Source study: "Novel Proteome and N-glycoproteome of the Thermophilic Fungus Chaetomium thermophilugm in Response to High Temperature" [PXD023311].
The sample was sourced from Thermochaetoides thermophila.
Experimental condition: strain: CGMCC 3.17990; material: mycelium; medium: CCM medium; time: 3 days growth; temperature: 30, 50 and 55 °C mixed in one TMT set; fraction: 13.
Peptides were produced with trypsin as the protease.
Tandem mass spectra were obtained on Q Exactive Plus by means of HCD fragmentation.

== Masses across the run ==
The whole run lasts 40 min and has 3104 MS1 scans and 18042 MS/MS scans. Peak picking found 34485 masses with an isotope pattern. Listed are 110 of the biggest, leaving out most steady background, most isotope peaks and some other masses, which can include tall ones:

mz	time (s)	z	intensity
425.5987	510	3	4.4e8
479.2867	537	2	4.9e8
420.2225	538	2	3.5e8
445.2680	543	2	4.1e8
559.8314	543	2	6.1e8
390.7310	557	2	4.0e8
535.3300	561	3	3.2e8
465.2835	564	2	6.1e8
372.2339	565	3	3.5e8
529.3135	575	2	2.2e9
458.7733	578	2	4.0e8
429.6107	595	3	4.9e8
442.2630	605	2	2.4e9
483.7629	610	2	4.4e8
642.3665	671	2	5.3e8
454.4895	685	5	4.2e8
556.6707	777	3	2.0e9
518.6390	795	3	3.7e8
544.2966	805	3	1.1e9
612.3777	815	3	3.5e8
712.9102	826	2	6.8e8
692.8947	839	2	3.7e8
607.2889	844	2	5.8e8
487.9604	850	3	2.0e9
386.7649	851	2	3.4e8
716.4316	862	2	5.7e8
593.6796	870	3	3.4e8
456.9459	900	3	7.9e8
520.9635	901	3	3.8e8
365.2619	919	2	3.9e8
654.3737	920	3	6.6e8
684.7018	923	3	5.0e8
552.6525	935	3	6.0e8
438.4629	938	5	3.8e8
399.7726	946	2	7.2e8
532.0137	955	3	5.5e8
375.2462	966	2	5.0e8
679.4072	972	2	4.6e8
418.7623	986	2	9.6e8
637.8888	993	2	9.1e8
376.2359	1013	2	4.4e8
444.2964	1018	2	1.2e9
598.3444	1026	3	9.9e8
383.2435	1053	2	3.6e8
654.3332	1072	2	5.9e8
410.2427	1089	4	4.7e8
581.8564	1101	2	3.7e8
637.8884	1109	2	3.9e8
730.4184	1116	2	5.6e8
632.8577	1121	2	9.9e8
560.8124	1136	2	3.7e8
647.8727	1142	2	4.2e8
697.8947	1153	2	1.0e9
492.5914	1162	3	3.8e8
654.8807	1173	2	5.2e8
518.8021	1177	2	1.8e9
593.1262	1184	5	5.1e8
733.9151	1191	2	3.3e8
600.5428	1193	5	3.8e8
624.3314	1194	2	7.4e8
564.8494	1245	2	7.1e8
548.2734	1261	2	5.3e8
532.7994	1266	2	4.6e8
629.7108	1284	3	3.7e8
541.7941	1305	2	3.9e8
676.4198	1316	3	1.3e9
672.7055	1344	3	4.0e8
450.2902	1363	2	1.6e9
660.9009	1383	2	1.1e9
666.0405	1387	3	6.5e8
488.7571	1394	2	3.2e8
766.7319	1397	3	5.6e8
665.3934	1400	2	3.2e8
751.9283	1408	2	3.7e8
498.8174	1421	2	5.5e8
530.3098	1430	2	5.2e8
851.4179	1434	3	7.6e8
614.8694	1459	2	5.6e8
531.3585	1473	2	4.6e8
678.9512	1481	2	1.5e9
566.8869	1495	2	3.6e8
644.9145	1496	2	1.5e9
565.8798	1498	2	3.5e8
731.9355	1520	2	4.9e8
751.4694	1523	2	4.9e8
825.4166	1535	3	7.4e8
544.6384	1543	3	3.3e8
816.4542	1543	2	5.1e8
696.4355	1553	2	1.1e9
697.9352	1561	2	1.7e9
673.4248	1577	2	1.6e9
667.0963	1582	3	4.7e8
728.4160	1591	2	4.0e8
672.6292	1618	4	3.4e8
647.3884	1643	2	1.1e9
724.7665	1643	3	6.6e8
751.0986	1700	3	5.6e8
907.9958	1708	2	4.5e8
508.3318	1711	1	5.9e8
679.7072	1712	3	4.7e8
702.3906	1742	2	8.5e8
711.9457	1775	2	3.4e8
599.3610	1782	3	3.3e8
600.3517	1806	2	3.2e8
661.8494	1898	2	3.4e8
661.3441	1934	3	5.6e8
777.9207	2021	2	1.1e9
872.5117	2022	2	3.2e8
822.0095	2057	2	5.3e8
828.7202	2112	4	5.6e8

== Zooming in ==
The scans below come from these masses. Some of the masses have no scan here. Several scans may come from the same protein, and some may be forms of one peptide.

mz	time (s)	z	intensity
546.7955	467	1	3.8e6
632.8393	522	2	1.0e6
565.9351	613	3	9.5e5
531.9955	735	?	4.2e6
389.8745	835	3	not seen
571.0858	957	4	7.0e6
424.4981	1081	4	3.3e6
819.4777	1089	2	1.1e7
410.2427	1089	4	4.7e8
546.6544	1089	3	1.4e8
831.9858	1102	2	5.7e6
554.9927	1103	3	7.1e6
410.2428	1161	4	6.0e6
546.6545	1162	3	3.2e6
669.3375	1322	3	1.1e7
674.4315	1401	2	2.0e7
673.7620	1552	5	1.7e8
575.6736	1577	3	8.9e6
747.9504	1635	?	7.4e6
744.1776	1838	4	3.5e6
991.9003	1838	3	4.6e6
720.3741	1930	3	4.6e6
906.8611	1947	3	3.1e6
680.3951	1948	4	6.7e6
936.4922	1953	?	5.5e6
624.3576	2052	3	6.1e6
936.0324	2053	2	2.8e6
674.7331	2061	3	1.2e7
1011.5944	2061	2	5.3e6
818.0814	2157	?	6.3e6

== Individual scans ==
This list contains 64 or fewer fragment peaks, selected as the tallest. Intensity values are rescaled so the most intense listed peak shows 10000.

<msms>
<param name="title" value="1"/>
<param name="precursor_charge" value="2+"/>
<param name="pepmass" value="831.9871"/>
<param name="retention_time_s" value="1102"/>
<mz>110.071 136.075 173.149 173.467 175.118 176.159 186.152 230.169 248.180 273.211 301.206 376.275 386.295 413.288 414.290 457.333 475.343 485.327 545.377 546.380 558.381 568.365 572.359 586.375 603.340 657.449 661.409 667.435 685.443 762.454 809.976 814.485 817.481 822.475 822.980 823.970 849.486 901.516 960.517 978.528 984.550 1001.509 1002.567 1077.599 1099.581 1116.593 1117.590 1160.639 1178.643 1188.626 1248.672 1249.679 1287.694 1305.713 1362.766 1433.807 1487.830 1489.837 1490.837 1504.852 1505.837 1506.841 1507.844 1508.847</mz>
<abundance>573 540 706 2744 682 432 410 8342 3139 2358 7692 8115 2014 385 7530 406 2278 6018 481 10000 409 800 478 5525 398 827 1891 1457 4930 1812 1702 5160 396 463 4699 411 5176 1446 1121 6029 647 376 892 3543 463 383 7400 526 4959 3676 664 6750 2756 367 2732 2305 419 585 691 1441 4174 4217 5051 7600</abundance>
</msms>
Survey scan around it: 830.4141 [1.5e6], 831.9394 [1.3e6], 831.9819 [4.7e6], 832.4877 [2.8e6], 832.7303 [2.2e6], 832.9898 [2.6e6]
Labelled peaks: intact tag = 230.169, a1 = 273.211, b1 = 301.206, y1 = 376.275, a2 = 386.295, b2 = 414.290, a3 = 457.333, y2 = 475.343, b3 = 485.327, y3 = 546.380, a4 = 558.381, b4-H2O = 568.365, b4 = 586.375, a5 = 657.449, y4 = 661.409, b5-H2O = 667.435, b5 = 685.443, y5 = 762.454, b6 = 814.485, p-H2O(2+) = 822.980, y6 = 849.486, b7 = 901.516, y7-H2O = 960.517, y7 = 978.528, b8-H2O = 984.550, b8 = 1002.567, y8 = 1077.599, b9-H2O = 1099.581, b9 = 1117.590, y9-H2O = 1160.639, y9 = 1178.643, b10 = 1188.626, y10 = 1249.679, b11 = 1287.694, y11 = 1362.766
Best candidate: (+229.16)-AIATVESTDAVK(+229.16)
Est. probability: 0.99
Source protein: Probable electron transfer flavoprotein subunit alpha (CTHT_0034170, G0S648, Chaetomium thermophilum)

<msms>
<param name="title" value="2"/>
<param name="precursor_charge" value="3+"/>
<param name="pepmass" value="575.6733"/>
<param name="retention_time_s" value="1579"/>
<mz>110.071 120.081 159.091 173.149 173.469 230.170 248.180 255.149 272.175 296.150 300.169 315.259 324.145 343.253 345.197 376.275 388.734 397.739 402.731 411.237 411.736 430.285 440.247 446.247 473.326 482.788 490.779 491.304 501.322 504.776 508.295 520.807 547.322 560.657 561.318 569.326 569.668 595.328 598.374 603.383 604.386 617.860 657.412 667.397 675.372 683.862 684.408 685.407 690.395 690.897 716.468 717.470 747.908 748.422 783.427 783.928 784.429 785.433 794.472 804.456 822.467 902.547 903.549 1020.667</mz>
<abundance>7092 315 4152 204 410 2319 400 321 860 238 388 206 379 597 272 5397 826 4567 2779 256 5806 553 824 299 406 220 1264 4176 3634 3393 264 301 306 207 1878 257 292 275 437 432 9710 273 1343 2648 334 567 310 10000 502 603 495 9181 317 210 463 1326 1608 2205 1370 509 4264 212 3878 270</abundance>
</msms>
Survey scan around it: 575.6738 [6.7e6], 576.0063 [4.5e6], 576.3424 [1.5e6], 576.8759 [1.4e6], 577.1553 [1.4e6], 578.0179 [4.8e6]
Labelled peaks: Imm-H = 110.071, Imm-W = 159.091, intact tag = 230.170, internal WL-CO = 272.175, internal HW-CO = 296.150, internal WL = 300.169, a1 = 315.259, internal HW = 324.145, b1 = 343.253, y1 = 376.275, b6-H2O(2+) = 402.731, b6(2+) = 411.736, b2 = 430.285, a3 = 473.326, y2 = 491.304, b3 = 501.322, b7(2+) = 504.776, y6(2+) = 520.807, b8(2+) = 561.318, p-H2O(3+) = 569.668, b4 = 598.374, y3 = 604.386, b9(2+) = 617.860, a5 = 657.412, b5-H2O = 667.397, b10(2+) = 675.372, b5 = 685.407, y4 = 717.470, a6 = 794.472, b6-H2O = 804.456, b6 = 822.467, y5 = 903.549
Best candidate: (+229.16)-LSAPSHWLLDK(+229.16)
Est. probability: 0.99
Source protein: 40S ribosomal protein S4 (CTHT_0012920, G0S1A6, Chaetomium thermophilum)

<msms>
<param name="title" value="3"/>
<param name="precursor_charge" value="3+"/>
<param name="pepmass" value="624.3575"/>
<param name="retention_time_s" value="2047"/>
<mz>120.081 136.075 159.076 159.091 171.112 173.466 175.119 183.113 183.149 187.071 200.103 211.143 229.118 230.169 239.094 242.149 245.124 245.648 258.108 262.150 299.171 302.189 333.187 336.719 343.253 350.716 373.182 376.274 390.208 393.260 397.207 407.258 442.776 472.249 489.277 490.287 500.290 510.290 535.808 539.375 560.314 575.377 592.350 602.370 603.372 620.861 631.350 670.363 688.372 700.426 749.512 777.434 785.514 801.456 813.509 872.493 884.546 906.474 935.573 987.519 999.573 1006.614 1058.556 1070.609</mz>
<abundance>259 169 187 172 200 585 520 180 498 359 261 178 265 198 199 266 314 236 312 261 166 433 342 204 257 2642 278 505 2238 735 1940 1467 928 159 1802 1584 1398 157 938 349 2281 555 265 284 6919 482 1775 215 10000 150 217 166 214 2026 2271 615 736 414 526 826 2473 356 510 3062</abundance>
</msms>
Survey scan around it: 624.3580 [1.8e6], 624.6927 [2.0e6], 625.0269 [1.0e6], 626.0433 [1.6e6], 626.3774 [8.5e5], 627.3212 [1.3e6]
Labelled peaks: internal AS = 159.076, internal LG = 171.112, y1 = 175.119, internal LP-CO = 183.149, internal AD = 187.071, internal GAA = 200.103, internal LP = 211.143, intact tag = 230.169, internal ALG = 242.149, y2-NH3 = 245.124, internal ADA = 258.108, y2 = 262.150, internal GAAV = 299.171, y3 = 333.187, b1 = 343.253, y4-NH3 = 373.182, y4 = 390.208, internal PLAD = 397.207, y5-NH3 = 472.249, y5 = 489.277, b2 = 490.287, b3-CH4SO = 539.375, y6 = 560.314, a3 = 575.377, b3 = 603.372, y7 = 631.350, y8-H2O = 670.363, y8 = 688.372, b4 = 700.426, b5-CH4SO = 749.512, a5 = 785.514, y9 = 801.456, b5 = 813.509, y10 = 872.493, b6 = 884.546, b7-CH4SO = 935.573, y11 = 987.519, b7 = 999.573, b8-CH4SO = 1006.614, y12 = 1058.556, b8 = 1070.609
Best candidate: (+229.16)-IM(+15.99)LPLADALGAAVGASR
Est. probability: 0.99
Source protein: Probable electron transfer flavoprotein subunit alpha (CTHT_0034170, G0S648, Chaetomium thermophilum)

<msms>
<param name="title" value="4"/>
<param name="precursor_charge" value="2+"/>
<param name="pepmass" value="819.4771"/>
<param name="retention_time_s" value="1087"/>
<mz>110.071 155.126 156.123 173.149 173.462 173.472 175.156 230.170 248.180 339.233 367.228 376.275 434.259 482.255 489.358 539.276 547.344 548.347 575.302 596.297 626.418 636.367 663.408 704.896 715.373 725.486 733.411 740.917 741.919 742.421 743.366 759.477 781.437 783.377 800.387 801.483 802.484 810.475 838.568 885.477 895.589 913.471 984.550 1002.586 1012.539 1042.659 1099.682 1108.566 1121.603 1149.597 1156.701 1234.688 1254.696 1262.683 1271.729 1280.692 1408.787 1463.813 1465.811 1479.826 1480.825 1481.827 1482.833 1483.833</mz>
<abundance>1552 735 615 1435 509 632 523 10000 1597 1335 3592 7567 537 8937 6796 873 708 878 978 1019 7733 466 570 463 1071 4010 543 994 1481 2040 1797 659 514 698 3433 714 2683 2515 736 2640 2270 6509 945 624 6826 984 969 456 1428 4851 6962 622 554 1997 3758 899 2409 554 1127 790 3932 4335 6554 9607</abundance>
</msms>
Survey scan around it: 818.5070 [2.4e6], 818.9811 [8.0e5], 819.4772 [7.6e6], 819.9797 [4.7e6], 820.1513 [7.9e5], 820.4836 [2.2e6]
Labelled peaks: Imm-H = 110.071, intact tag = 230.170, a1 = 339.233, b1 = 367.228, y1 = 376.275, b2 = 482.255, y2 = 489.358, b3 = 539.276, b9(2+) = 575.302, b4 = 596.297, y3 = 626.418, y10(2+) = 636.367, a5 = 715.373, y4 = 725.486, b5 = 743.366, b6 = 800.387, p-H2O(2+) = 810.475, y5 = 838.568, a7 = 885.477, y6 = 895.589, b7 = 913.471, a8 = 984.550, b8 = 1012.539, y7 = 1042.659, y8 = 1099.682, a9 = 1121.603, b9 = 1149.597, y9 = 1156.701, a10 = 1234.688, y10-NH3 = 1254.696, b10 = 1262.683, y10 = 1271.729
Best candidate: (+229.16)-HDGGFGIVHLK(+229.16)
Est. probability: 0.99
Source protein: 40S ribosomal protein S4 (CTHT_0012920, G0S1A6, Chaetomium thermophilum)

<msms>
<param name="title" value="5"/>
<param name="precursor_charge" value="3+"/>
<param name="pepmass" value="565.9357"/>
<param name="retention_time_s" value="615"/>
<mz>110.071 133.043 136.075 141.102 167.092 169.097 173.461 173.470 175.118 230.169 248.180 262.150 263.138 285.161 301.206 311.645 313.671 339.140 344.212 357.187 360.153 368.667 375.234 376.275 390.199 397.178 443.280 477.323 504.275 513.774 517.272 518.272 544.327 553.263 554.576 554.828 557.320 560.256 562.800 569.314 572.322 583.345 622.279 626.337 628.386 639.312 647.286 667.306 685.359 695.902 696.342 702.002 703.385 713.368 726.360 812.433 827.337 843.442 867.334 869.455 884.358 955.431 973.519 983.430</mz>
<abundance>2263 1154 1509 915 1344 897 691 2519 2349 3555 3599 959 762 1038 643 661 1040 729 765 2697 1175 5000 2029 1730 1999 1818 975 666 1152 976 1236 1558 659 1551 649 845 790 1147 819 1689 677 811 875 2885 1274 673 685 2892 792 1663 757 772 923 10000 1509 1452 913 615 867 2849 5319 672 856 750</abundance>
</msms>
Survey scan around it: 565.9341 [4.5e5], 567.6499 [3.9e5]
Labelled peaks: Imm-H = 110.071, Imm-C(cam) = 133.043, Imm-Y = 136.075, y1 = 175.118, intact tag = 230.169, y2 = 262.150, y4(2+) = 285.161, y5(2+) = 313.671, internal SGH(+57.02) = 339.140, y6(2+) = 357.187, y3 = 375.234, b1 = 390.199, b2 = 553.263, p-NH3(3+) = 560.256, y4 = 569.314, y5 = 626.337, a3 = 639.312, b3 = 667.306, y6-NH3 = 696.342, y6 = 713.368, y7 = 812.433, b4 = 827.337, b5-NH3 = 867.334, y8 = 869.455, b5 = 884.358, a6 = 955.431, b6 = 983.430
Best candidate: (+229.16)-C(+57.02)YNC(+57.02)GVSGH(+57.02)LSR
Est. probability: 0.90
Source protein: DNA-binding protein hexbp-like protein (CTHT_0063610, G0SEG0, Chaetomium thermophilum)

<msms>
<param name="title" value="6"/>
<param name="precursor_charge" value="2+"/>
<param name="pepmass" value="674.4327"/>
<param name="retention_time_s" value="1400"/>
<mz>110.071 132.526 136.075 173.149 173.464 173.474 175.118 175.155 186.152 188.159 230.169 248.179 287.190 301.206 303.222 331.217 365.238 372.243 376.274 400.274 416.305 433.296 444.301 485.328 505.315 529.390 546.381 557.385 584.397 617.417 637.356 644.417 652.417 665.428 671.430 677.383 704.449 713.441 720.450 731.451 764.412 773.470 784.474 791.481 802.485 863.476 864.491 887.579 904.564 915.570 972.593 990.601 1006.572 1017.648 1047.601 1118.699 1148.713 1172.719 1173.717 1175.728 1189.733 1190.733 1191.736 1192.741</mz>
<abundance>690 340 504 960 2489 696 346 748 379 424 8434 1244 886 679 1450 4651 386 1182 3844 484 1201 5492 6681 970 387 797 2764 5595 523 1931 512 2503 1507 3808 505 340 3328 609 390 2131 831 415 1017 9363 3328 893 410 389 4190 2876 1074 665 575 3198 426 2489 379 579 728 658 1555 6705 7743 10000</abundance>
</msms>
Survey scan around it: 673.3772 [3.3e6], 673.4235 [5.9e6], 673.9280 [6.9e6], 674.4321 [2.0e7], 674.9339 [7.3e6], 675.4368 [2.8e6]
Labelled peaks: intact tag = 230.169, a1 = 303.222, b1 = 331.217, y1 = 376.274, a2 = 416.305, y2 = 433.296, b2 = 444.301, a3 = 529.390, y3 = 546.381, b3 = 557.385, y4 = 617.417, b4 = 644.417, p-H2O(2+) = 665.428, y5 = 704.449, b5-H2O = 713.441, b5 = 731.451, y6-H2O = 773.470, b6-H2O = 784.474, y6 = 791.481, b6 = 802.485, a7 = 887.579, y7 = 904.564, b7 = 915.570, b8 = 972.593, y8 = 1017.648
Best candidate: (+229.16)-TLISSAIGK(+229.16)
Est. probability: 0.99
Source protein: Acyl-CoA desaturase (CTHT_0029500, G0S862, Chaetomium thermophilum)

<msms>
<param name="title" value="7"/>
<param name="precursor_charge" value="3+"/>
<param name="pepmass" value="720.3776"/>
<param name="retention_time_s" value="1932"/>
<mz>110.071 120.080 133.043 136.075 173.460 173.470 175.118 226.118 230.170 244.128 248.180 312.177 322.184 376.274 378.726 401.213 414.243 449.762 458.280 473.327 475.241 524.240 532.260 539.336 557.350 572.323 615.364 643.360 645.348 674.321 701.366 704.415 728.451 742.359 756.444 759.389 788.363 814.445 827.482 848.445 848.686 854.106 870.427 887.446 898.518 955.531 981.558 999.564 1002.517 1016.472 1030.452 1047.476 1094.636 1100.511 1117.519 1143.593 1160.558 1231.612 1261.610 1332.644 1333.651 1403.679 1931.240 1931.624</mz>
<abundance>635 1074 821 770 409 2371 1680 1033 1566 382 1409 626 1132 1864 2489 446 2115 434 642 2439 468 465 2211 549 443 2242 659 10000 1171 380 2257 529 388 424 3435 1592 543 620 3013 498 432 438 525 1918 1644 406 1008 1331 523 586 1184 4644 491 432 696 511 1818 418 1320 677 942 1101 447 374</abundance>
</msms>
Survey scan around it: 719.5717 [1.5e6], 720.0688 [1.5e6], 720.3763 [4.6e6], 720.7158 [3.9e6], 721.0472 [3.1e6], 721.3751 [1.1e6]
Labelled peaks: Imm-H = 110.071, Imm-C(cam) = 133.043, Imm-Y = 136.075, y1 = 175.118, internal AAT-H2O = 226.118, intact tag = 230.170, internal AAT = 244.128, y2 = 312.177, b2 = 458.280, y3 = 475.241, y8(2+) = 524.240, y4 = 532.260, b3 = 572.323, a4 = 615.364, b4 = 643.360, y5 = 645.348, a5 = 728.451, y6-NH3 = 742.359, b5 = 756.444, y6 = 759.389, b6 = 827.482, y7-NH3 = 870.427, y7 = 887.446, b7 = 898.518, b8-H2O = 981.558, b8 = 999.564, y8-NH3 = 1030.452, y8 = 1047.476, b9-H2O = 1094.636, y9 = 1160.558, y10 = 1261.610, y11 = 1332.644, y11 M+1 = 1333.651, y12 = 1403.679
Best candidate: (+229.16)-DLNAIAATLC(+57.02)QNLGYHR
Est. probability: 0.99
Source protein: Zn(2)-C6 fungal-type domain-containing protein (CTHT_0011190, G0S0T7, Chaetomium thermophilum)
Another precursor seems to contribute: (+229.16)-DVDDNLDTIQTLLPK(+229.16) (3+), giving y1 = 376.274, y2 = 473.327, b4 = 674.321, b5 = 788.363, b7 = 1016.472, b8 = 1117.519

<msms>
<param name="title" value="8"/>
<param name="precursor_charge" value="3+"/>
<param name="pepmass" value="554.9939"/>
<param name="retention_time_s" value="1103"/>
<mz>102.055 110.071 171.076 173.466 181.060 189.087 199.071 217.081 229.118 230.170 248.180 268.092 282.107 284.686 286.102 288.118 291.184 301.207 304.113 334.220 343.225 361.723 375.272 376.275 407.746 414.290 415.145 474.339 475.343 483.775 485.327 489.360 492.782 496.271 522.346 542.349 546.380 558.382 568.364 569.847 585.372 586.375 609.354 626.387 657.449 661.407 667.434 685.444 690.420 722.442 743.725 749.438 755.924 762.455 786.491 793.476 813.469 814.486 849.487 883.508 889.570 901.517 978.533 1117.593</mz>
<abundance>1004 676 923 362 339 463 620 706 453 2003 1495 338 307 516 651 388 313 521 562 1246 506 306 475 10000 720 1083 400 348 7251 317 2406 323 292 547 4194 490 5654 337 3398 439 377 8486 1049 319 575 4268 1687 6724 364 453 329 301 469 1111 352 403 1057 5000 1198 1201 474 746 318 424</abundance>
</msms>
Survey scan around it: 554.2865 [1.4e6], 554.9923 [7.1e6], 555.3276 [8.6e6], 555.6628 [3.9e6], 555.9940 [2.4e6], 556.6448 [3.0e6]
The same neutral mass as scan 1, in a different charge state and at about the same time. The peaks in common include that scan's b9, y1, y2, y3, y4, y5, y6 and y7.
Labelled peaks: Imm-E = 102.055, internal ST-H2O = 171.076, internal ST = 189.087, internal ES-H2O = 199.071, internal ES = 217.081, internal VE = 229.118, intact tag = 230.170, internal STD-H2O = 286.102, internal TDA = 288.118, b1 = 301.207, internal STD = 304.113, y1 = 376.275, b2 = 414.290, y2 = 475.343, b3 = 485.327, y3 = 546.380, a4 = 558.382, b4-H2O = 568.364, b4 = 586.375, a5 = 657.449, y4 = 661.407, b5-H2O = 667.434, b5 = 685.444, y5 = 762.455, a6 = 786.491, b6 = 814.486, y6 = 849.487, b7-H2O = 883.508, b7 = 901.517, y7 = 978.533, b9 = 1117.593
Best candidate: (+229.16)-AIATVESTDAVK(+229.16)
Est. probability: 0.99
Source protein: Probable electron transfer flavoprotein subunit alpha (CTHT_0034170, G0S648, Chaetomium thermophilum)

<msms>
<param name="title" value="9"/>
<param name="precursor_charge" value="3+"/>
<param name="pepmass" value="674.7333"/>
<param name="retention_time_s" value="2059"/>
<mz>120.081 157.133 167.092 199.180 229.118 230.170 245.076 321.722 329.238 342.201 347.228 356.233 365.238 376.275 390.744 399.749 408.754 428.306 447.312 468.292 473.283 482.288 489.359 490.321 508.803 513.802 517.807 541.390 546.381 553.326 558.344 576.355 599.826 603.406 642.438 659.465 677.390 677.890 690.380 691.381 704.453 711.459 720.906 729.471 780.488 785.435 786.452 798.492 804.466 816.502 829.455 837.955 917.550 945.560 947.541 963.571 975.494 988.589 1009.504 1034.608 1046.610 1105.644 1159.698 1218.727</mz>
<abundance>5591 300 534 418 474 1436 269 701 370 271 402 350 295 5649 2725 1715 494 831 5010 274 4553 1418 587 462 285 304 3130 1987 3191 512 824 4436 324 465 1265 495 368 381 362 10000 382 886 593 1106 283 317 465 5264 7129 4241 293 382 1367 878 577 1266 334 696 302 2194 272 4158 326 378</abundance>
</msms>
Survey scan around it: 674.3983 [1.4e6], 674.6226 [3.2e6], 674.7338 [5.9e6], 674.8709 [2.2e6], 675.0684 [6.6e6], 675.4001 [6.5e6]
Labelled peaks: Imm-F = 120.081, internal ID = 229.118, intact tag = 230.170, internal DE = 245.076, b1 = 329.238, internal IID = 342.201, y1 = 376.275, b2 = 428.306, y2 = 447.312, b3 = 541.390, y3-H2O = 558.344, y3 = 576.355, b4 = 642.438, y4 = 691.381, b5-H2O = 711.459, b5 = 729.471, y5-H2O = 786.452, b6-H2O = 798.492, y5 = 804.466, b6 = 816.502, y6 = 917.550, b7-H2O = 945.560, b7 = 963.571, y7 = 988.589, b8 = 1034.608, b9 = 1105.644, b10 = 1218.727
Best candidate: (+229.16)-VVITSSFAAIIDEAK(+229.16)
Est. probability: 0.99
Source protein: Cinnamyl-alcohol dehydrogenase-like protein (CTHT_0001570, G0RZ36, Chaetomium thermophilum)

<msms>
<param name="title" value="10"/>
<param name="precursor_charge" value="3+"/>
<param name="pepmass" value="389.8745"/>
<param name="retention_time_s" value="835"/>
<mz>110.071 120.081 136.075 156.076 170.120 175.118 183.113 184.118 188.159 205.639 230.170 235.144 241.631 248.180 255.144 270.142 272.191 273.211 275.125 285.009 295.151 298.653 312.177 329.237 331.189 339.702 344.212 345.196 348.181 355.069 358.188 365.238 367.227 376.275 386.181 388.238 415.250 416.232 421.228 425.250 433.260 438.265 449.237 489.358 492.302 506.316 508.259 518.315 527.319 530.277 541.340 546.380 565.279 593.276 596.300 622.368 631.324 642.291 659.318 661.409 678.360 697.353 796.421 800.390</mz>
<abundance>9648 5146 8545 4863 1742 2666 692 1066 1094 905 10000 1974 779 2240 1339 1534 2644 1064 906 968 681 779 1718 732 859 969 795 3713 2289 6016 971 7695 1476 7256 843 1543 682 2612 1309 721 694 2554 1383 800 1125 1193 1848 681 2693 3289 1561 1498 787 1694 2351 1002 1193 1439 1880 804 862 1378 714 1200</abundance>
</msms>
Against scan 4, this peptide measures about 470.34 Da lighter. Shared peaks include that scan's b1, b4 and b6. Shifted by that mass: that scan's y3 to 156.076 (y1 here), y4 to 255.144 (y2 here), y6 to 425.250 (y4 here).
Labelled peaks: Imm-H = 110.071, Imm-F = 120.081, y1 = 156.076, b1(2+) = 184.118, intact tag = 230.170, b2(2+) = 241.631, y2 = 255.144, b3(2+) = 270.142, b4(2+) = 298.653, b1 = 367.227, y4 = 425.250, b4 = 596.300, b6 = 800.390
Best candidate: (+229.16)-HDGGFGIVH
Est. probability: 0.90
Source protein: 40S ribosomal protein S4 (CTHT_0012920, G0S1A6, Chaetomium thermophilum)

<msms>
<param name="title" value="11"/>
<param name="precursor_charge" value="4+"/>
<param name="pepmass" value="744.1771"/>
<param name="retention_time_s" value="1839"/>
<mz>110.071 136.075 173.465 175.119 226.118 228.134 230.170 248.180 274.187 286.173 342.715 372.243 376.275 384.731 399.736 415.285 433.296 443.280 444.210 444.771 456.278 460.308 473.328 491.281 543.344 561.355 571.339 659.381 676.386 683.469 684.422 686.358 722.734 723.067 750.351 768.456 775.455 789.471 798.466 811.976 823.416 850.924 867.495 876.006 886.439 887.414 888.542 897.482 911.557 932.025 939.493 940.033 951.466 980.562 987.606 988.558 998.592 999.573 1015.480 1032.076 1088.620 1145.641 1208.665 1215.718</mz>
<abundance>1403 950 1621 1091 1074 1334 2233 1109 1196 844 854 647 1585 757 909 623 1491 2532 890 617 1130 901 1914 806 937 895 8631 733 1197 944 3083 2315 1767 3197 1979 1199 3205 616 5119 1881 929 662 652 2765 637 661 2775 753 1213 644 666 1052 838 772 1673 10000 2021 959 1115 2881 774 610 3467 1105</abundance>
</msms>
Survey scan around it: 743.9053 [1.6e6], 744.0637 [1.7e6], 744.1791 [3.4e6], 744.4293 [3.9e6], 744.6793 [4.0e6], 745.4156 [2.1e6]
Labelled peaks: y1 = 175.119, internal PQ = 226.118, internal IN = 228.134, intact tag = 230.170, y2 = 274.187, b2 = 372.243, a3 = 415.285, b3 = 443.280, a4 = 543.344, b4 = 571.339, y15(3+) = 659.381, b5 = 684.422, internal PQQGK(+229.16) = 768.456, b6 = 798.466, y12(2+) = 811.976, y13-NH3(2+) = 867.495, y13(2+) = 876.006, y7 = 897.482, b7 = 911.557, y14(2+) = 940.033, b8-H2O = 980.562, y15(2+) = 988.558, y16(2+) = 1032.076, y17(2+) = 1088.620, y18(2+) = 1145.641, y10 = 1208.665
Best candidate: (+229.16)-AAAQINLSPQQGK(+229.16)PLTFSFIEVR
Est. probability: 0.99
Source protein: glutaminase (CTHT_0037180, G0S7W0, Chaetomium thermophilum)
Another precursor seems to contribute: (+229.16)-FEGLVLVIDQHGGSGGM(+15.99)LR (3+), giving b4 = 676.386, y8 = 750.351, b5 = 775.455, y9 = 887.414, b6 = 888.542, b7 = 987.606, b9 = 1215.718

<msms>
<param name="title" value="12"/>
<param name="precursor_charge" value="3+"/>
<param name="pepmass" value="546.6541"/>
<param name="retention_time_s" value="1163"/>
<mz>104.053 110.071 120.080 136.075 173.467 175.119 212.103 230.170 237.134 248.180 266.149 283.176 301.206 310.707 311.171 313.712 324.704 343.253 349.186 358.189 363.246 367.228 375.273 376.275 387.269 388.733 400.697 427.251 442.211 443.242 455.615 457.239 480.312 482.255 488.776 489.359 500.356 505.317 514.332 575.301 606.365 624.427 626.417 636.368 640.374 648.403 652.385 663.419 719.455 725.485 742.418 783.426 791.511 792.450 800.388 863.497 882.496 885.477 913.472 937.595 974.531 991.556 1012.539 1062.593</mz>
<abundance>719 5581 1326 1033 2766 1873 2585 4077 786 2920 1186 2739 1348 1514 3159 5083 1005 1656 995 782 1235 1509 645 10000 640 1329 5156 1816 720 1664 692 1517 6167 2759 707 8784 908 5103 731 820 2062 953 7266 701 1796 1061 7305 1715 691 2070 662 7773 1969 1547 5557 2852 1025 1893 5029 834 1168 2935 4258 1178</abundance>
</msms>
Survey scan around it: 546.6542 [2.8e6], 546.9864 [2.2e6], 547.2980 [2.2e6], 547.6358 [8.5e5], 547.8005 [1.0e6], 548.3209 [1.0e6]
The same neutral mass as scan 4, in a different charge state. Recurring here: scan 4's b7, b8, b9(2+), y1, y2, y3, y4 and y10(2+).
Labelled peaks: Imm-H = 110.071, Imm-F = 120.080, intact tag = 230.170, internal VH = 237.134, y3(2+) = 313.712, y4(2+) = 363.246, b1 = 367.228, y1 = 376.275, b6(2+) = 400.697, b7(2+) = 457.239, b2 = 482.255, y2 = 489.359, b9(2+) = 575.301, y3 = 626.417, y10(2+) = 636.368, y4 = 725.485, b6 = 800.388, a7 = 885.477, b7 = 913.472, b8 = 1012.539
Best candidate: (+229.16)-HDGGFGIVHLK(+229.16)
Est. probability: 0.99
Source protein: 40S ribosomal protein S4 (CTHT_0012920, G0S1A6, Chaetomium thermophilum)

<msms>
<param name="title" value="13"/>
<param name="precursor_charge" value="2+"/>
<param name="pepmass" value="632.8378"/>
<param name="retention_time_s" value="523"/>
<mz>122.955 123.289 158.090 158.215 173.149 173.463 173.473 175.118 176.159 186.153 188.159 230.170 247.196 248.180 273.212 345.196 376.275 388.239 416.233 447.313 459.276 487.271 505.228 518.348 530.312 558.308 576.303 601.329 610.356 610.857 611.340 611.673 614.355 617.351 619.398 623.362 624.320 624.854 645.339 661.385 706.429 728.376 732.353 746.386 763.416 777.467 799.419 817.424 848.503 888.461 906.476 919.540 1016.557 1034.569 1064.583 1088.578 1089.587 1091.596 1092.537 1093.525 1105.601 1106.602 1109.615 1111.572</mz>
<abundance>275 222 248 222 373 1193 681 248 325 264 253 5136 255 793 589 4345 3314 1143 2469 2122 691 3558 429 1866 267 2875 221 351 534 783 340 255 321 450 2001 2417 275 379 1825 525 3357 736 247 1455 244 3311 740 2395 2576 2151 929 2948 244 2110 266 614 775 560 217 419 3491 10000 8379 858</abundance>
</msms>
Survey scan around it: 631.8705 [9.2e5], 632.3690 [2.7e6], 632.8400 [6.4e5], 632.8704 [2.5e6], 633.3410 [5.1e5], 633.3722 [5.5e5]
Labelled peaks: intact tag = 230.170, b1 = 345.196, y1 = 376.275, b2 = 505.228, y3-NH3 = 530.312, a3 = 576.303, p-NH3(2+) = 624.320, y4 = 661.385
Best candidate: (+229.16)-DC(+57.02)VNGNK(+229.16)
Est. probability: 0.45
Other contenders: something unlisted - 0.55
Source protein: DNA-binding protein hexbp-like protein (CTHT_0063610, G0SEG0, Chaetomium thermophilum), if the peptide is right

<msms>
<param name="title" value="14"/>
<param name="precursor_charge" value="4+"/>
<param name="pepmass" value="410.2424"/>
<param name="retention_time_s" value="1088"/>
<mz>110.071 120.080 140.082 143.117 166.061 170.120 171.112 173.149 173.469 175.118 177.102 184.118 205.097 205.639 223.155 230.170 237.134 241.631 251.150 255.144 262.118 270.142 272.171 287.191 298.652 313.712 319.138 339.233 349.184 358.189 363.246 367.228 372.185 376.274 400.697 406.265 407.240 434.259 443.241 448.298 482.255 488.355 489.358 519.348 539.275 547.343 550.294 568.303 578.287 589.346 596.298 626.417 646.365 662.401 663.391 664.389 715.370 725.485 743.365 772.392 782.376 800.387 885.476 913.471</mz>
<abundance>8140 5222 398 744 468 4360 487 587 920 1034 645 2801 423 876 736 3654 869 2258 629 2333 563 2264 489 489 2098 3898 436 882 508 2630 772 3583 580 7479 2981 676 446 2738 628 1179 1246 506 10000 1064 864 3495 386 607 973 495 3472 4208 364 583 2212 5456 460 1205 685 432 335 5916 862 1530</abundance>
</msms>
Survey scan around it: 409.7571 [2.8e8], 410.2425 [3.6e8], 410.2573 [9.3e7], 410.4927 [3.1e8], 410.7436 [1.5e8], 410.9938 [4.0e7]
The same neutral mass as scan 12, at another charge. The peaks in common include scan 12's b6(2+), b7, y1, y2, y3, y3(2+), y4 and y4(2+).
Labelled peaks: Imm-H = 110.071, Imm-F = 120.080, internal GI-CO = 143.117, internal GI = 171.112, internal GF-CO = 177.102, b1(2+) = 184.118, internal GF = 205.097, internal HL-CO = 223.155, intact tag = 230.170, internal VH = 237.134, b2(2+) = 241.631, internal HL = 251.150, internal GGF = 262.118, b3(2+) = 270.142, b4(2+) = 298.652, y3(2+) = 313.712, internal GGFG = 319.138, a1 = 339.233, y4(2+) = 363.246, b1 = 367.228, b5(2+) = 372.185, y1 = 376.274, b6(2+) = 400.697, internal GIVH = 407.240, y6(2+) = 448.298, b2 = 482.255, y2 = 489.358, b3 = 539.275, a4 = 568.303, b4-H2O = 578.287, b4 = 596.298, y3 = 626.417, a5 = 715.370, y4 = 725.485, b5 = 743.365, a6 = 772.392, b6-H2O = 782.376, b6 = 800.387, a7 = 885.476, b7 = 913.471
Best candidate: (+229.16)-HDGGFGIVHLK(+229.16)
Est. probability: 0.99
Source protein: 40S ribosomal protein S4 (CTHT_0012920, G0S1A6, Chaetomium thermophilum)

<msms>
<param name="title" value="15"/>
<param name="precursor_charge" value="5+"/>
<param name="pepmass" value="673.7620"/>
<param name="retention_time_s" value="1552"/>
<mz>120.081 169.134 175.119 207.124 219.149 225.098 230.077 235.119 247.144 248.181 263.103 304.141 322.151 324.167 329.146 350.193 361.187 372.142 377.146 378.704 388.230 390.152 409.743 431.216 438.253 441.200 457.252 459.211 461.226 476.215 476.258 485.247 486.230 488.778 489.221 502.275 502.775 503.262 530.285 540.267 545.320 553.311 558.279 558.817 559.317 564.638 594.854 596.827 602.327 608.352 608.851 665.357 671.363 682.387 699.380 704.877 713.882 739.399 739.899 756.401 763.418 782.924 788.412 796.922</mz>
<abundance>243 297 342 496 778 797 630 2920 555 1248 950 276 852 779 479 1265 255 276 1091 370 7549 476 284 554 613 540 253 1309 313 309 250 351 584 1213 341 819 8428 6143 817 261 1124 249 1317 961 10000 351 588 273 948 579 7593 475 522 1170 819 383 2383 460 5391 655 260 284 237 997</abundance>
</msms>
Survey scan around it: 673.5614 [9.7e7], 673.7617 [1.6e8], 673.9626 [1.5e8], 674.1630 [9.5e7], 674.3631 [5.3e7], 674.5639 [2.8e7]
Labelled peaks: none made
Best candidate: none found

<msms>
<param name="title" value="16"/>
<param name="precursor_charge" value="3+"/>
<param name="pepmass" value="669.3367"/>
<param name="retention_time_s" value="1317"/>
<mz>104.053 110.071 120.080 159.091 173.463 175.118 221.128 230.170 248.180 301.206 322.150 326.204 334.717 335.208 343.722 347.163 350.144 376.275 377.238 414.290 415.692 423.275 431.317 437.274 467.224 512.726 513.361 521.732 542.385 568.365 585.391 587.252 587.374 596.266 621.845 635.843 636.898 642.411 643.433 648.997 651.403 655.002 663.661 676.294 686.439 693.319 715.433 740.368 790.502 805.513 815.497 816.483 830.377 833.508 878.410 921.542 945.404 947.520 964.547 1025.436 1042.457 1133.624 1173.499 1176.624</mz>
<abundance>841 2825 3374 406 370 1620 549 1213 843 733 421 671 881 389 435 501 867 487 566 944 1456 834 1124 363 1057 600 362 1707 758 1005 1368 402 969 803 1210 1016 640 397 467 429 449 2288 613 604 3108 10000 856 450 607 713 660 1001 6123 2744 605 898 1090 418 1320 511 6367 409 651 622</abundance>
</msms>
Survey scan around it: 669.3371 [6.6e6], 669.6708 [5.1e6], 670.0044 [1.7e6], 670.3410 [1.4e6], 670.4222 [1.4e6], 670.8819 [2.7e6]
Labelled peaks: none made
Best candidate: no confident match

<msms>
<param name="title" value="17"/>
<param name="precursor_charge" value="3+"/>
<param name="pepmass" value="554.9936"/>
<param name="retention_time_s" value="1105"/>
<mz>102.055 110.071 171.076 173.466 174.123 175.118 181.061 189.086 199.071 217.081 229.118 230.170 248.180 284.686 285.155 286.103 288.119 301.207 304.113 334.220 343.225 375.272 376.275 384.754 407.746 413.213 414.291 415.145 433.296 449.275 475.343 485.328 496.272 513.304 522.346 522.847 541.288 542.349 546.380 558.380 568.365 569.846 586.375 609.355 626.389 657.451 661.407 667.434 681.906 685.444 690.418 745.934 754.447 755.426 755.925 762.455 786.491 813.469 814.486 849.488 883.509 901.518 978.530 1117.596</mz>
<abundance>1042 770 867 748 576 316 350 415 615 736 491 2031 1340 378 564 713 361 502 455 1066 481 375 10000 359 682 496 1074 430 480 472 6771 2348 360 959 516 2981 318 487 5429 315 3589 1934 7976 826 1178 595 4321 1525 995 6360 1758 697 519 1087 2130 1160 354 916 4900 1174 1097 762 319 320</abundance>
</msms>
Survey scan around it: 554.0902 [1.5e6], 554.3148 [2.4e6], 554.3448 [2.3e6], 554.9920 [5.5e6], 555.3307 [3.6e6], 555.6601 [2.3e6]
The same neutral mass as scan 1, in a different charge state and at about the same time. Recurring here: that scan's b9, y1, y2, y3, y4, y5, y6 and y7.
Labelled peaks: Imm-E = 102.055, internal ST-H2O = 171.076, internal ST = 189.086, internal ES-H2O = 199.071, internal ES = 217.081, internal VE = 229.118, intact tag = 230.170, internal STD-H2O = 286.103, internal TDA = 288.119, b1 = 301.207, internal STD = 304.113, y1 = 376.275, b2 = 414.291, y2 = 475.343, b3 = 485.328, y3 = 546.380, a4 = 558.380, b4-H2O = 568.365, b4 = 586.375, a5 = 657.451, y4 = 661.407, b5-H2O = 667.434, b5 = 685.444, y5 = 762.455, a6 = 786.491, b6 = 814.486, y6 = 849.488, b7-H2O = 883.509, b7 = 901.518, y7 = 978.530, b9 = 1117.596
Best candidate: (+229.16)-AIATVESTDAVK(+229.16)
Est. probability: 0.99
Source protein: Probable electron transfer flavoprotein subunit alpha (CTHT_0034170, G0S648, Chaetomium thermophilum)

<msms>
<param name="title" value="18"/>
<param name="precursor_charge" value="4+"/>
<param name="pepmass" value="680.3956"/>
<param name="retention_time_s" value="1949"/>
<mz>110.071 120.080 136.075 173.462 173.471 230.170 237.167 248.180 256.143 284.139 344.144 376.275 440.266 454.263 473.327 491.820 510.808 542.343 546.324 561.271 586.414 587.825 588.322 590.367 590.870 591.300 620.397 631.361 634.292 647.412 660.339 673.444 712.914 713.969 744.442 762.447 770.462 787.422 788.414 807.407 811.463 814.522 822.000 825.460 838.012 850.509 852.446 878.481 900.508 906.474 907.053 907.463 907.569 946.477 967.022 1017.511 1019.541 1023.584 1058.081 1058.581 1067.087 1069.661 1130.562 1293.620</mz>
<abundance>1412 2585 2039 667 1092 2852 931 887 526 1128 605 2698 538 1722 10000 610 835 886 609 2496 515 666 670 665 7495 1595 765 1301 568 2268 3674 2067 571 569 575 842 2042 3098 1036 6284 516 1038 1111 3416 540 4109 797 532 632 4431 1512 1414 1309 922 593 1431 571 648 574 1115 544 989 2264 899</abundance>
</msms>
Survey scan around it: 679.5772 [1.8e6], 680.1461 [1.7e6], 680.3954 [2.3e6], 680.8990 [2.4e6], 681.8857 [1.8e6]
Labelled peaks: Imm-F = 120.080, intact tag = 230.170, y2(2+) = 237.167, internal PW-CO = 256.143, internal PW = 284.139, y1 = 376.275, y2 = 473.327, b3 = 561.271, y3 = 586.414, internal GSEK(+229.16) = 631.361, b4 = 660.339, y4 = 673.444, b5 = 807.407, y10(2+) = 822.000, b11(2+) = 825.460, y11(2+) = 850.509, a6 = 878.481, b6 = 906.474, y12(2+) = 907.053, b13(2+) = 967.022, b15-H2O(2+) = 1058.081, b15-H2O(2+) M+1 = 1058.581, b15(2+) = 1067.087, y7 = 1069.661
Best candidate: (+229.16)-ESN(+0.98)VFVIGSEK(+229.16)PWISLPK(+229.16)
Est. probability: 0.95
Source protein: 40S ribosomal protein S4 (CTHT_0012920, G0S1A6, Chaetomium thermophilum)

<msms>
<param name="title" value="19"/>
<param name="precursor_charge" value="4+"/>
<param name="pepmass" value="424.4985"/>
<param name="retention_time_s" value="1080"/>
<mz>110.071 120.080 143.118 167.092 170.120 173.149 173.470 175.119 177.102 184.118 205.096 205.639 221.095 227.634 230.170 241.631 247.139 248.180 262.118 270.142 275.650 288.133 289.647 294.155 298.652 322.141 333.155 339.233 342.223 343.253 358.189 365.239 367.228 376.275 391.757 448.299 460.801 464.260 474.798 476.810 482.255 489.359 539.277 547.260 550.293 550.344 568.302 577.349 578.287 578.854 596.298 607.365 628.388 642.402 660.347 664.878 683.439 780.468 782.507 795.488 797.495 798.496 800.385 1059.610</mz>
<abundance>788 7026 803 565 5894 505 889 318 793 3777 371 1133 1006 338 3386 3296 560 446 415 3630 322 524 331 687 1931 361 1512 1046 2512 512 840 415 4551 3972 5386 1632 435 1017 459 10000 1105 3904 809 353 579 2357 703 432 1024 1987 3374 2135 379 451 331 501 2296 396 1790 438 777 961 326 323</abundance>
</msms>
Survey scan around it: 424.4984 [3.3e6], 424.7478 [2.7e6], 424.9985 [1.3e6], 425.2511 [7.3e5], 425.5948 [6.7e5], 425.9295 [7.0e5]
Compared with scan 14, this peptide measures about 57.02 Da heavier. The peaks in common include that scan's b2(2+), b3, b3(2+), b4, b4(2+), b6, y1 and y2. Moved by the same mass, divided by the ion's charge: that scan's y3 to 683.439, y3(2+) to 342.223, y4 to 782.507, y4(2+) to 391.757, y6(2+) to 476.810.
Labelled peaks: Imm-H = 110.071, Imm-F = 120.080, internal GF-CO = 177.102, b1(2+) = 184.118, internal GF = 205.096, intact tag = 230.170, b2(2+) = 241.631, internal GGF = 262.118, b3(2+) = 270.142, b4-H2O(2+) = 289.647, internal VH(+57.02) = 294.155, b4(2+) = 298.652, a1 = 339.233, y3(2+) = 342.223, b1 = 367.228, y1 = 376.275, y4(2+) = 391.757, y5(2+) = 448.299, internal GIVH(+57.02) = 464.260, y6(2+) = 476.810, b2 = 482.255, y2 = 489.359, b3 = 539.277, y7(2+) = 550.344, a4 = 568.302, b4-H2O = 578.287, y8(2+) = 578.854, b4 = 596.298, y9(2+) = 607.365, y10(2+) = 664.878, y3 = 683.439, y4 = 782.507, b6 = 800.385
Best candidate: (+229.16)-HDGGFGIVH(+57.02)LK(+229.16)
Est. probability: 0.90
Source protein: 40S ribosomal protein S4 (CTHT_0012920, G0S1A6, Chaetomium thermophilum)

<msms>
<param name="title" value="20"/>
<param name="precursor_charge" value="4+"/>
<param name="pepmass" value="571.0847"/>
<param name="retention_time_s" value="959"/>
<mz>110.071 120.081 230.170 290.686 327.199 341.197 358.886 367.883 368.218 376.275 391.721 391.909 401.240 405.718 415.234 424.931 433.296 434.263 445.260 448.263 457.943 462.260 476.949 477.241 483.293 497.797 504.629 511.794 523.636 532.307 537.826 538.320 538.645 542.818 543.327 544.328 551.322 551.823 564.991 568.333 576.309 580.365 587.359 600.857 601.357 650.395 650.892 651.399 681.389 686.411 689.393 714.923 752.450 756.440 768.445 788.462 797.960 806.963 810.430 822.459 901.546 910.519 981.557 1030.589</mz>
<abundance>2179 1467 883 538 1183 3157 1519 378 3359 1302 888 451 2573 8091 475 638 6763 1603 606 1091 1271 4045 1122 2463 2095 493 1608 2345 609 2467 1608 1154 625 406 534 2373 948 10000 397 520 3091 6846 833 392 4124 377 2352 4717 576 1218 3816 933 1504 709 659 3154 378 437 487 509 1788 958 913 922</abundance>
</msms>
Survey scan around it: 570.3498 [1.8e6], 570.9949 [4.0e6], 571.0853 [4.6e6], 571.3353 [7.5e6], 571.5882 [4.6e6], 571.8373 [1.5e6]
Labelled peaks: Imm-H = 110.071, Imm-F = 120.081, intact tag = 230.170, y3(2+) = 290.686, internal VVAG = 327.199, b6(3+) = 368.218, y1 = 376.275, b7(3+) = 401.240, y2 = 433.296, b8(3+) = 434.263, b9(3+) = 457.943, b10(3+) = 476.949, b5(2+) = 483.293, y9-NH3(2+) = 532.307, b6-H2O(2+) = 542.818, b6(2+) = 551.823, y3 = 580.365, b7(2+) = 601.357, b8(2+) = 650.892, y4 = 651.399, b9(2+) = 686.411, b10(2+) = 714.923, y5 = 752.450, b11-H2O(2+) = 756.440, b12-H2O(2+) = 806.963, y7 = 910.519, y8 = 981.557
Best candidate: (+229.16)-K(+229.16)GGYTHVVAGTTAFGK(+229.16)
Est. probability: 0.99
Source protein: Probable electron transfer flavoprotein subunit alpha (CTHT_0034170, G0S648, Chaetomium thermophilum)
Another precursor seems to contribute: (+229.16)-SQVHEIVLVGGSTR (3+), giving b2 = 445.260, y5 = 477.241, b3 = 544.328, y6 = 576.309, b4 = 681.389, y7 = 689.393, y8 = 788.462, b5 = 810.430, y9 = 901.546, y10 = 1030.589

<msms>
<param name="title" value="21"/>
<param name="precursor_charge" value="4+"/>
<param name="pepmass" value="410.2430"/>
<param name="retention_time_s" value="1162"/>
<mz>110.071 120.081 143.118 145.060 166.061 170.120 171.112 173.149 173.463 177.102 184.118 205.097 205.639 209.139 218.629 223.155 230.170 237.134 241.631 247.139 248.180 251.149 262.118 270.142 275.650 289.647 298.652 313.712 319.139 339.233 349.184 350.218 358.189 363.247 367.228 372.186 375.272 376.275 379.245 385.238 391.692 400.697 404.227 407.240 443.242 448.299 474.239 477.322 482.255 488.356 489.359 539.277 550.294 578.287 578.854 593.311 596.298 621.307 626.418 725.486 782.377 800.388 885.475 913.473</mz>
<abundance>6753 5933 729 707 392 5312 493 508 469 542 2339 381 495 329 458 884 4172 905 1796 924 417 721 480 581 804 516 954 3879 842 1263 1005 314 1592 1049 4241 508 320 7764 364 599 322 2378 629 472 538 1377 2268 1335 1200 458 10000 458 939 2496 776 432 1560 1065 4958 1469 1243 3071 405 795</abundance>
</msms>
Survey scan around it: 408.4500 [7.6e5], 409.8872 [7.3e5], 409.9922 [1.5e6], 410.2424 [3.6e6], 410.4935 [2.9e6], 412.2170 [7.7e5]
Same precursor as scan 14. Shared peaks include that scan's b7, y1, y2, y3, y3(2+), y4, y4(2+) and y6(2+).
Labelled peaks: Imm-H = 110.071, Imm-F = 120.081, internal GI-CO = 143.118, internal GI = 171.112, internal GF-CO = 177.102, b1(2+) = 184.118, internal GF = 205.097, internal VH-CO = 209.139, internal HL-CO = 223.155, intact tag = 230.170, internal VH = 237.134, b2(2+) = 241.631, internal HL = 251.149, internal GGF = 262.118, b3(2+) = 270.142, b4-H2O(2+) = 289.647, b4(2+) = 298.652, y3(2+) = 313.712, internal GGFG = 319.139, a1 = 339.233, internal IVH = 350.218, y4(2+) = 363.247, b1 = 367.228, b5(2+) = 372.186, y1 = 376.275, b6-H2O(2+) = 391.692, b6(2+) = 400.697, internal GIVH = 407.240, y6(2+) = 448.299, b2 = 482.255, y2 = 489.359, b3 = 539.277, b4-H2O = 578.287, y9(2+) = 578.854, b4 = 596.298, y3 = 626.418, y4 = 725.486, b6-H2O = 782.377, b6 = 800.388, a7 = 885.475, b7 = 913.473
Best candidate: (+229.16)-HDGGFGIVHLK(+229.16)
Est. probability: 0.99
Source protein: 40S ribosomal protein S4 (CTHT_0012920, G0S1A6, Chaetomium thermophilum)

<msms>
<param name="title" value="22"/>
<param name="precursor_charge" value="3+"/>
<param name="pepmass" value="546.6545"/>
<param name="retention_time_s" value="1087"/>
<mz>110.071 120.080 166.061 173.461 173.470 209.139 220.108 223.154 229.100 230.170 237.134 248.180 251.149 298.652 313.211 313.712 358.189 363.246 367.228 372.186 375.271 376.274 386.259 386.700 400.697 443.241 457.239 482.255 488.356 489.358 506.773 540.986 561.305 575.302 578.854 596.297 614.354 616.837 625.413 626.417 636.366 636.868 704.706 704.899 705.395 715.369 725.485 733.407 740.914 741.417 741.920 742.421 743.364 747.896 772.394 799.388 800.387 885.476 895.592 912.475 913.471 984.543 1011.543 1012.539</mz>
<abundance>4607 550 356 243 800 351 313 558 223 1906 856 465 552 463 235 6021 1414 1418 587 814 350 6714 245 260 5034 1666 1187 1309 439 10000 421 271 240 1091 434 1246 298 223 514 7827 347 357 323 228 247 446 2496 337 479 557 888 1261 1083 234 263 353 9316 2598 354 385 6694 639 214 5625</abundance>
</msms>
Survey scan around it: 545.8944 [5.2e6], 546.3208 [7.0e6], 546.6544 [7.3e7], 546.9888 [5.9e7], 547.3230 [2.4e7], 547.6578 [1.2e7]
Same neutral mass as scan 14, in a different charge state and at about the same time. Shared peaks include scan 14's b6(2+), b7, y1, y2, y3, y3(2+), y4 and y4(2+).
Labelled peaks: Imm-H = 110.071, Imm-F = 120.080, internal VH-CO = 209.139, internal HL-CO = 223.154, intact tag = 230.170, internal VH = 237.134, internal HL = 251.149, b4(2+) = 298.652, y3(2+) = 313.712, y4(2+) = 363.246, b1 = 367.228, b5(2+) = 372.186, y1 = 376.274, b6(2+) = 400.697, b7(2+) = 457.239, b2 = 482.255, y2 = 489.358, b8(2+) = 506.773, b9(2+) = 575.302, y9(2+) = 578.854, b4 = 596.297, y3 = 626.417, y10(2+) = 636.366, y10(2+) M+1 = 636.868, a5 = 715.369, y4 = 725.485, b5 = 743.364, a6 = 772.394, b6 = 800.387, a7 = 885.476, y6 = 895.592, b7 = 913.471, a8 = 984.543, b8 = 1012.539
Best candidate: (+229.16)-HDGGFGIVHLK(+229.16)
Est. probability: 0.99
Source protein: 40S ribosomal protein S4 (CTHT_0012920, G0S1A6, Chaetomium thermophilum)

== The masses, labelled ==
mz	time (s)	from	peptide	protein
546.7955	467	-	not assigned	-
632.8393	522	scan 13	(+229.16)-DC(+57.02)VNGNK(+229.16) (only a guess)	DNA-binding protein hexbp-like protein (G0SEG0), if the peptide is right
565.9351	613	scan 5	(+229.16)-C(+57.02)YNC(+57.02)GVSGH(+57.02)LSR	DNA-binding protein hexbp-like protein (G0SEG0)
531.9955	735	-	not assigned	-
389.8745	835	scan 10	(+229.16)-HDGGFGIVH	40S ribosomal protein S4 (G0S1A6)
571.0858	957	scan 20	(+229.16)-K(+229.16)GGYTHVVAGTTAFGK(+229.16)	Probable electron transfer flavoprotein subunit alpha (G0S648)
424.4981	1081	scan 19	(+229.16)-HDGGFGIVH(+57.02)LK(+229.16)	40S ribosomal protein S4 (G0S1A6)
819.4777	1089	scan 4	(+229.16)-HDGGFGIVHLK(+229.16)	40S ribosomal protein S4 (G0S1A6)
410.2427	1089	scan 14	(+229.16)-HDGGFGIVHLK(+229.16)	40S ribosomal protein S4 (G0S1A6)
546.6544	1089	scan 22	(+229.16)-HDGGFGIVHLK(+229.16)	40S ribosomal protein S4 (G0S1A6)
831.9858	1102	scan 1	(+229.16)-AIATVESTDAVK(+229.16)	Probable electron transfer flavoprotein subunit alpha (G0S648)
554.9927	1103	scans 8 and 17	(+229.16)-AIATVESTDAVK(+229.16)	Probable electron transfer flavoprotein subunit alpha (G0S648)
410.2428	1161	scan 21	(+229.16)-HDGGFGIVHLK(+229.16)	40S ribosomal protein S4 (G0S1A6)
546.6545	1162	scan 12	(+229.16)-HDGGFGIVHLK(+229.16)	40S ribosomal protein S4 (G0S1A6)
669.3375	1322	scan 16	not assigned	-
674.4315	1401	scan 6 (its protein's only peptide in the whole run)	(+229.16)-TLISSAIGK(+229.16)	Acyl-CoA desaturase (G0S862) (rests on one peptide)
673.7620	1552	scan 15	not assigned	-
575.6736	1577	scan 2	(+229.16)-LSAPSHWLLDK(+229.16)	40S ribosomal protein S4 (G0S1A6)
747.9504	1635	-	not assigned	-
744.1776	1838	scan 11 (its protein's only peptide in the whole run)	(+229.16)-AAAQINLSPQQGK(+229.16)PLTFSFIEVR	glutaminase (G0S7W0) (rests on one peptide)
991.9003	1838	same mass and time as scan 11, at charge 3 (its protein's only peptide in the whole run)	(+229.16)-AAAQINLSPQQGK(+229.16)PLTFSFIEVR	glutaminase (G0S7W0) (rests on one peptide)
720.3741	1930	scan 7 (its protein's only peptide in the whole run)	(+229.16)-DLNAIAATLC(+57.02)QNLGYHR	Zn(2)-C6 fungal-type domain-containing protein (G0S0T7) (rests on one peptide)
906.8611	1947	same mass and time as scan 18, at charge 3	(+229.16)-ESN(+0.98)VFVIGSEK(+229.16)PWISLPK(+229.16)	40S ribosomal protein S4 (G0S1A6)
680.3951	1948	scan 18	(+229.16)-ESN(+0.98)VFVIGSEK(+229.16)PWISLPK(+229.16)	40S ribosomal protein S4 (G0S1A6)
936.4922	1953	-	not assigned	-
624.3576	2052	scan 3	(+229.16)-IM(+15.99)LPLADALGAAVGASR	Probable electron transfer flavoprotein subunit alpha (G0S648)
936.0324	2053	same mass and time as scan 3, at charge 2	(+229.16)-IM(+15.99)LPLADALGAAVGASR	Probable electron transfer flavoprotein subunit alpha (G0S648)
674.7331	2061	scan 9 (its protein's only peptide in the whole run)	(+229.16)-VVITSSFAAIIDEAK(+229.16)	Cinnamyl-alcohol dehydrogenase-like protein (G0RZ36) (rests on one peptide)
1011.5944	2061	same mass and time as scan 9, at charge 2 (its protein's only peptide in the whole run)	(+229.16)-VVITSSFAAIIDEAK(+229.16)	Cinnamyl-alcohol dehydrogenase-like protein (G0RZ36) (rests on one peptide)
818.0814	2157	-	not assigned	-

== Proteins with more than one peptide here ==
- Scans 1, 3, 8, 17 and 20: 3 peptides of Probable electron transfer flavoprotein subunit alpha (CTHT_0034170, G0S648, Chaetomium thermophilum). These scans cover residues 119-134, 170-181 and 251-267 of its 353 residues.
- Scans 2, 4, 10, 12, 14, 18, 19, 21 and 22: 4 peptides of 40S ribosomal protein S4 (CTHT_0012920, G0S1A6, Chaetomium thermophilum). These scans cover residues 12-22, 201-211 and 222-239 of its 264 residues.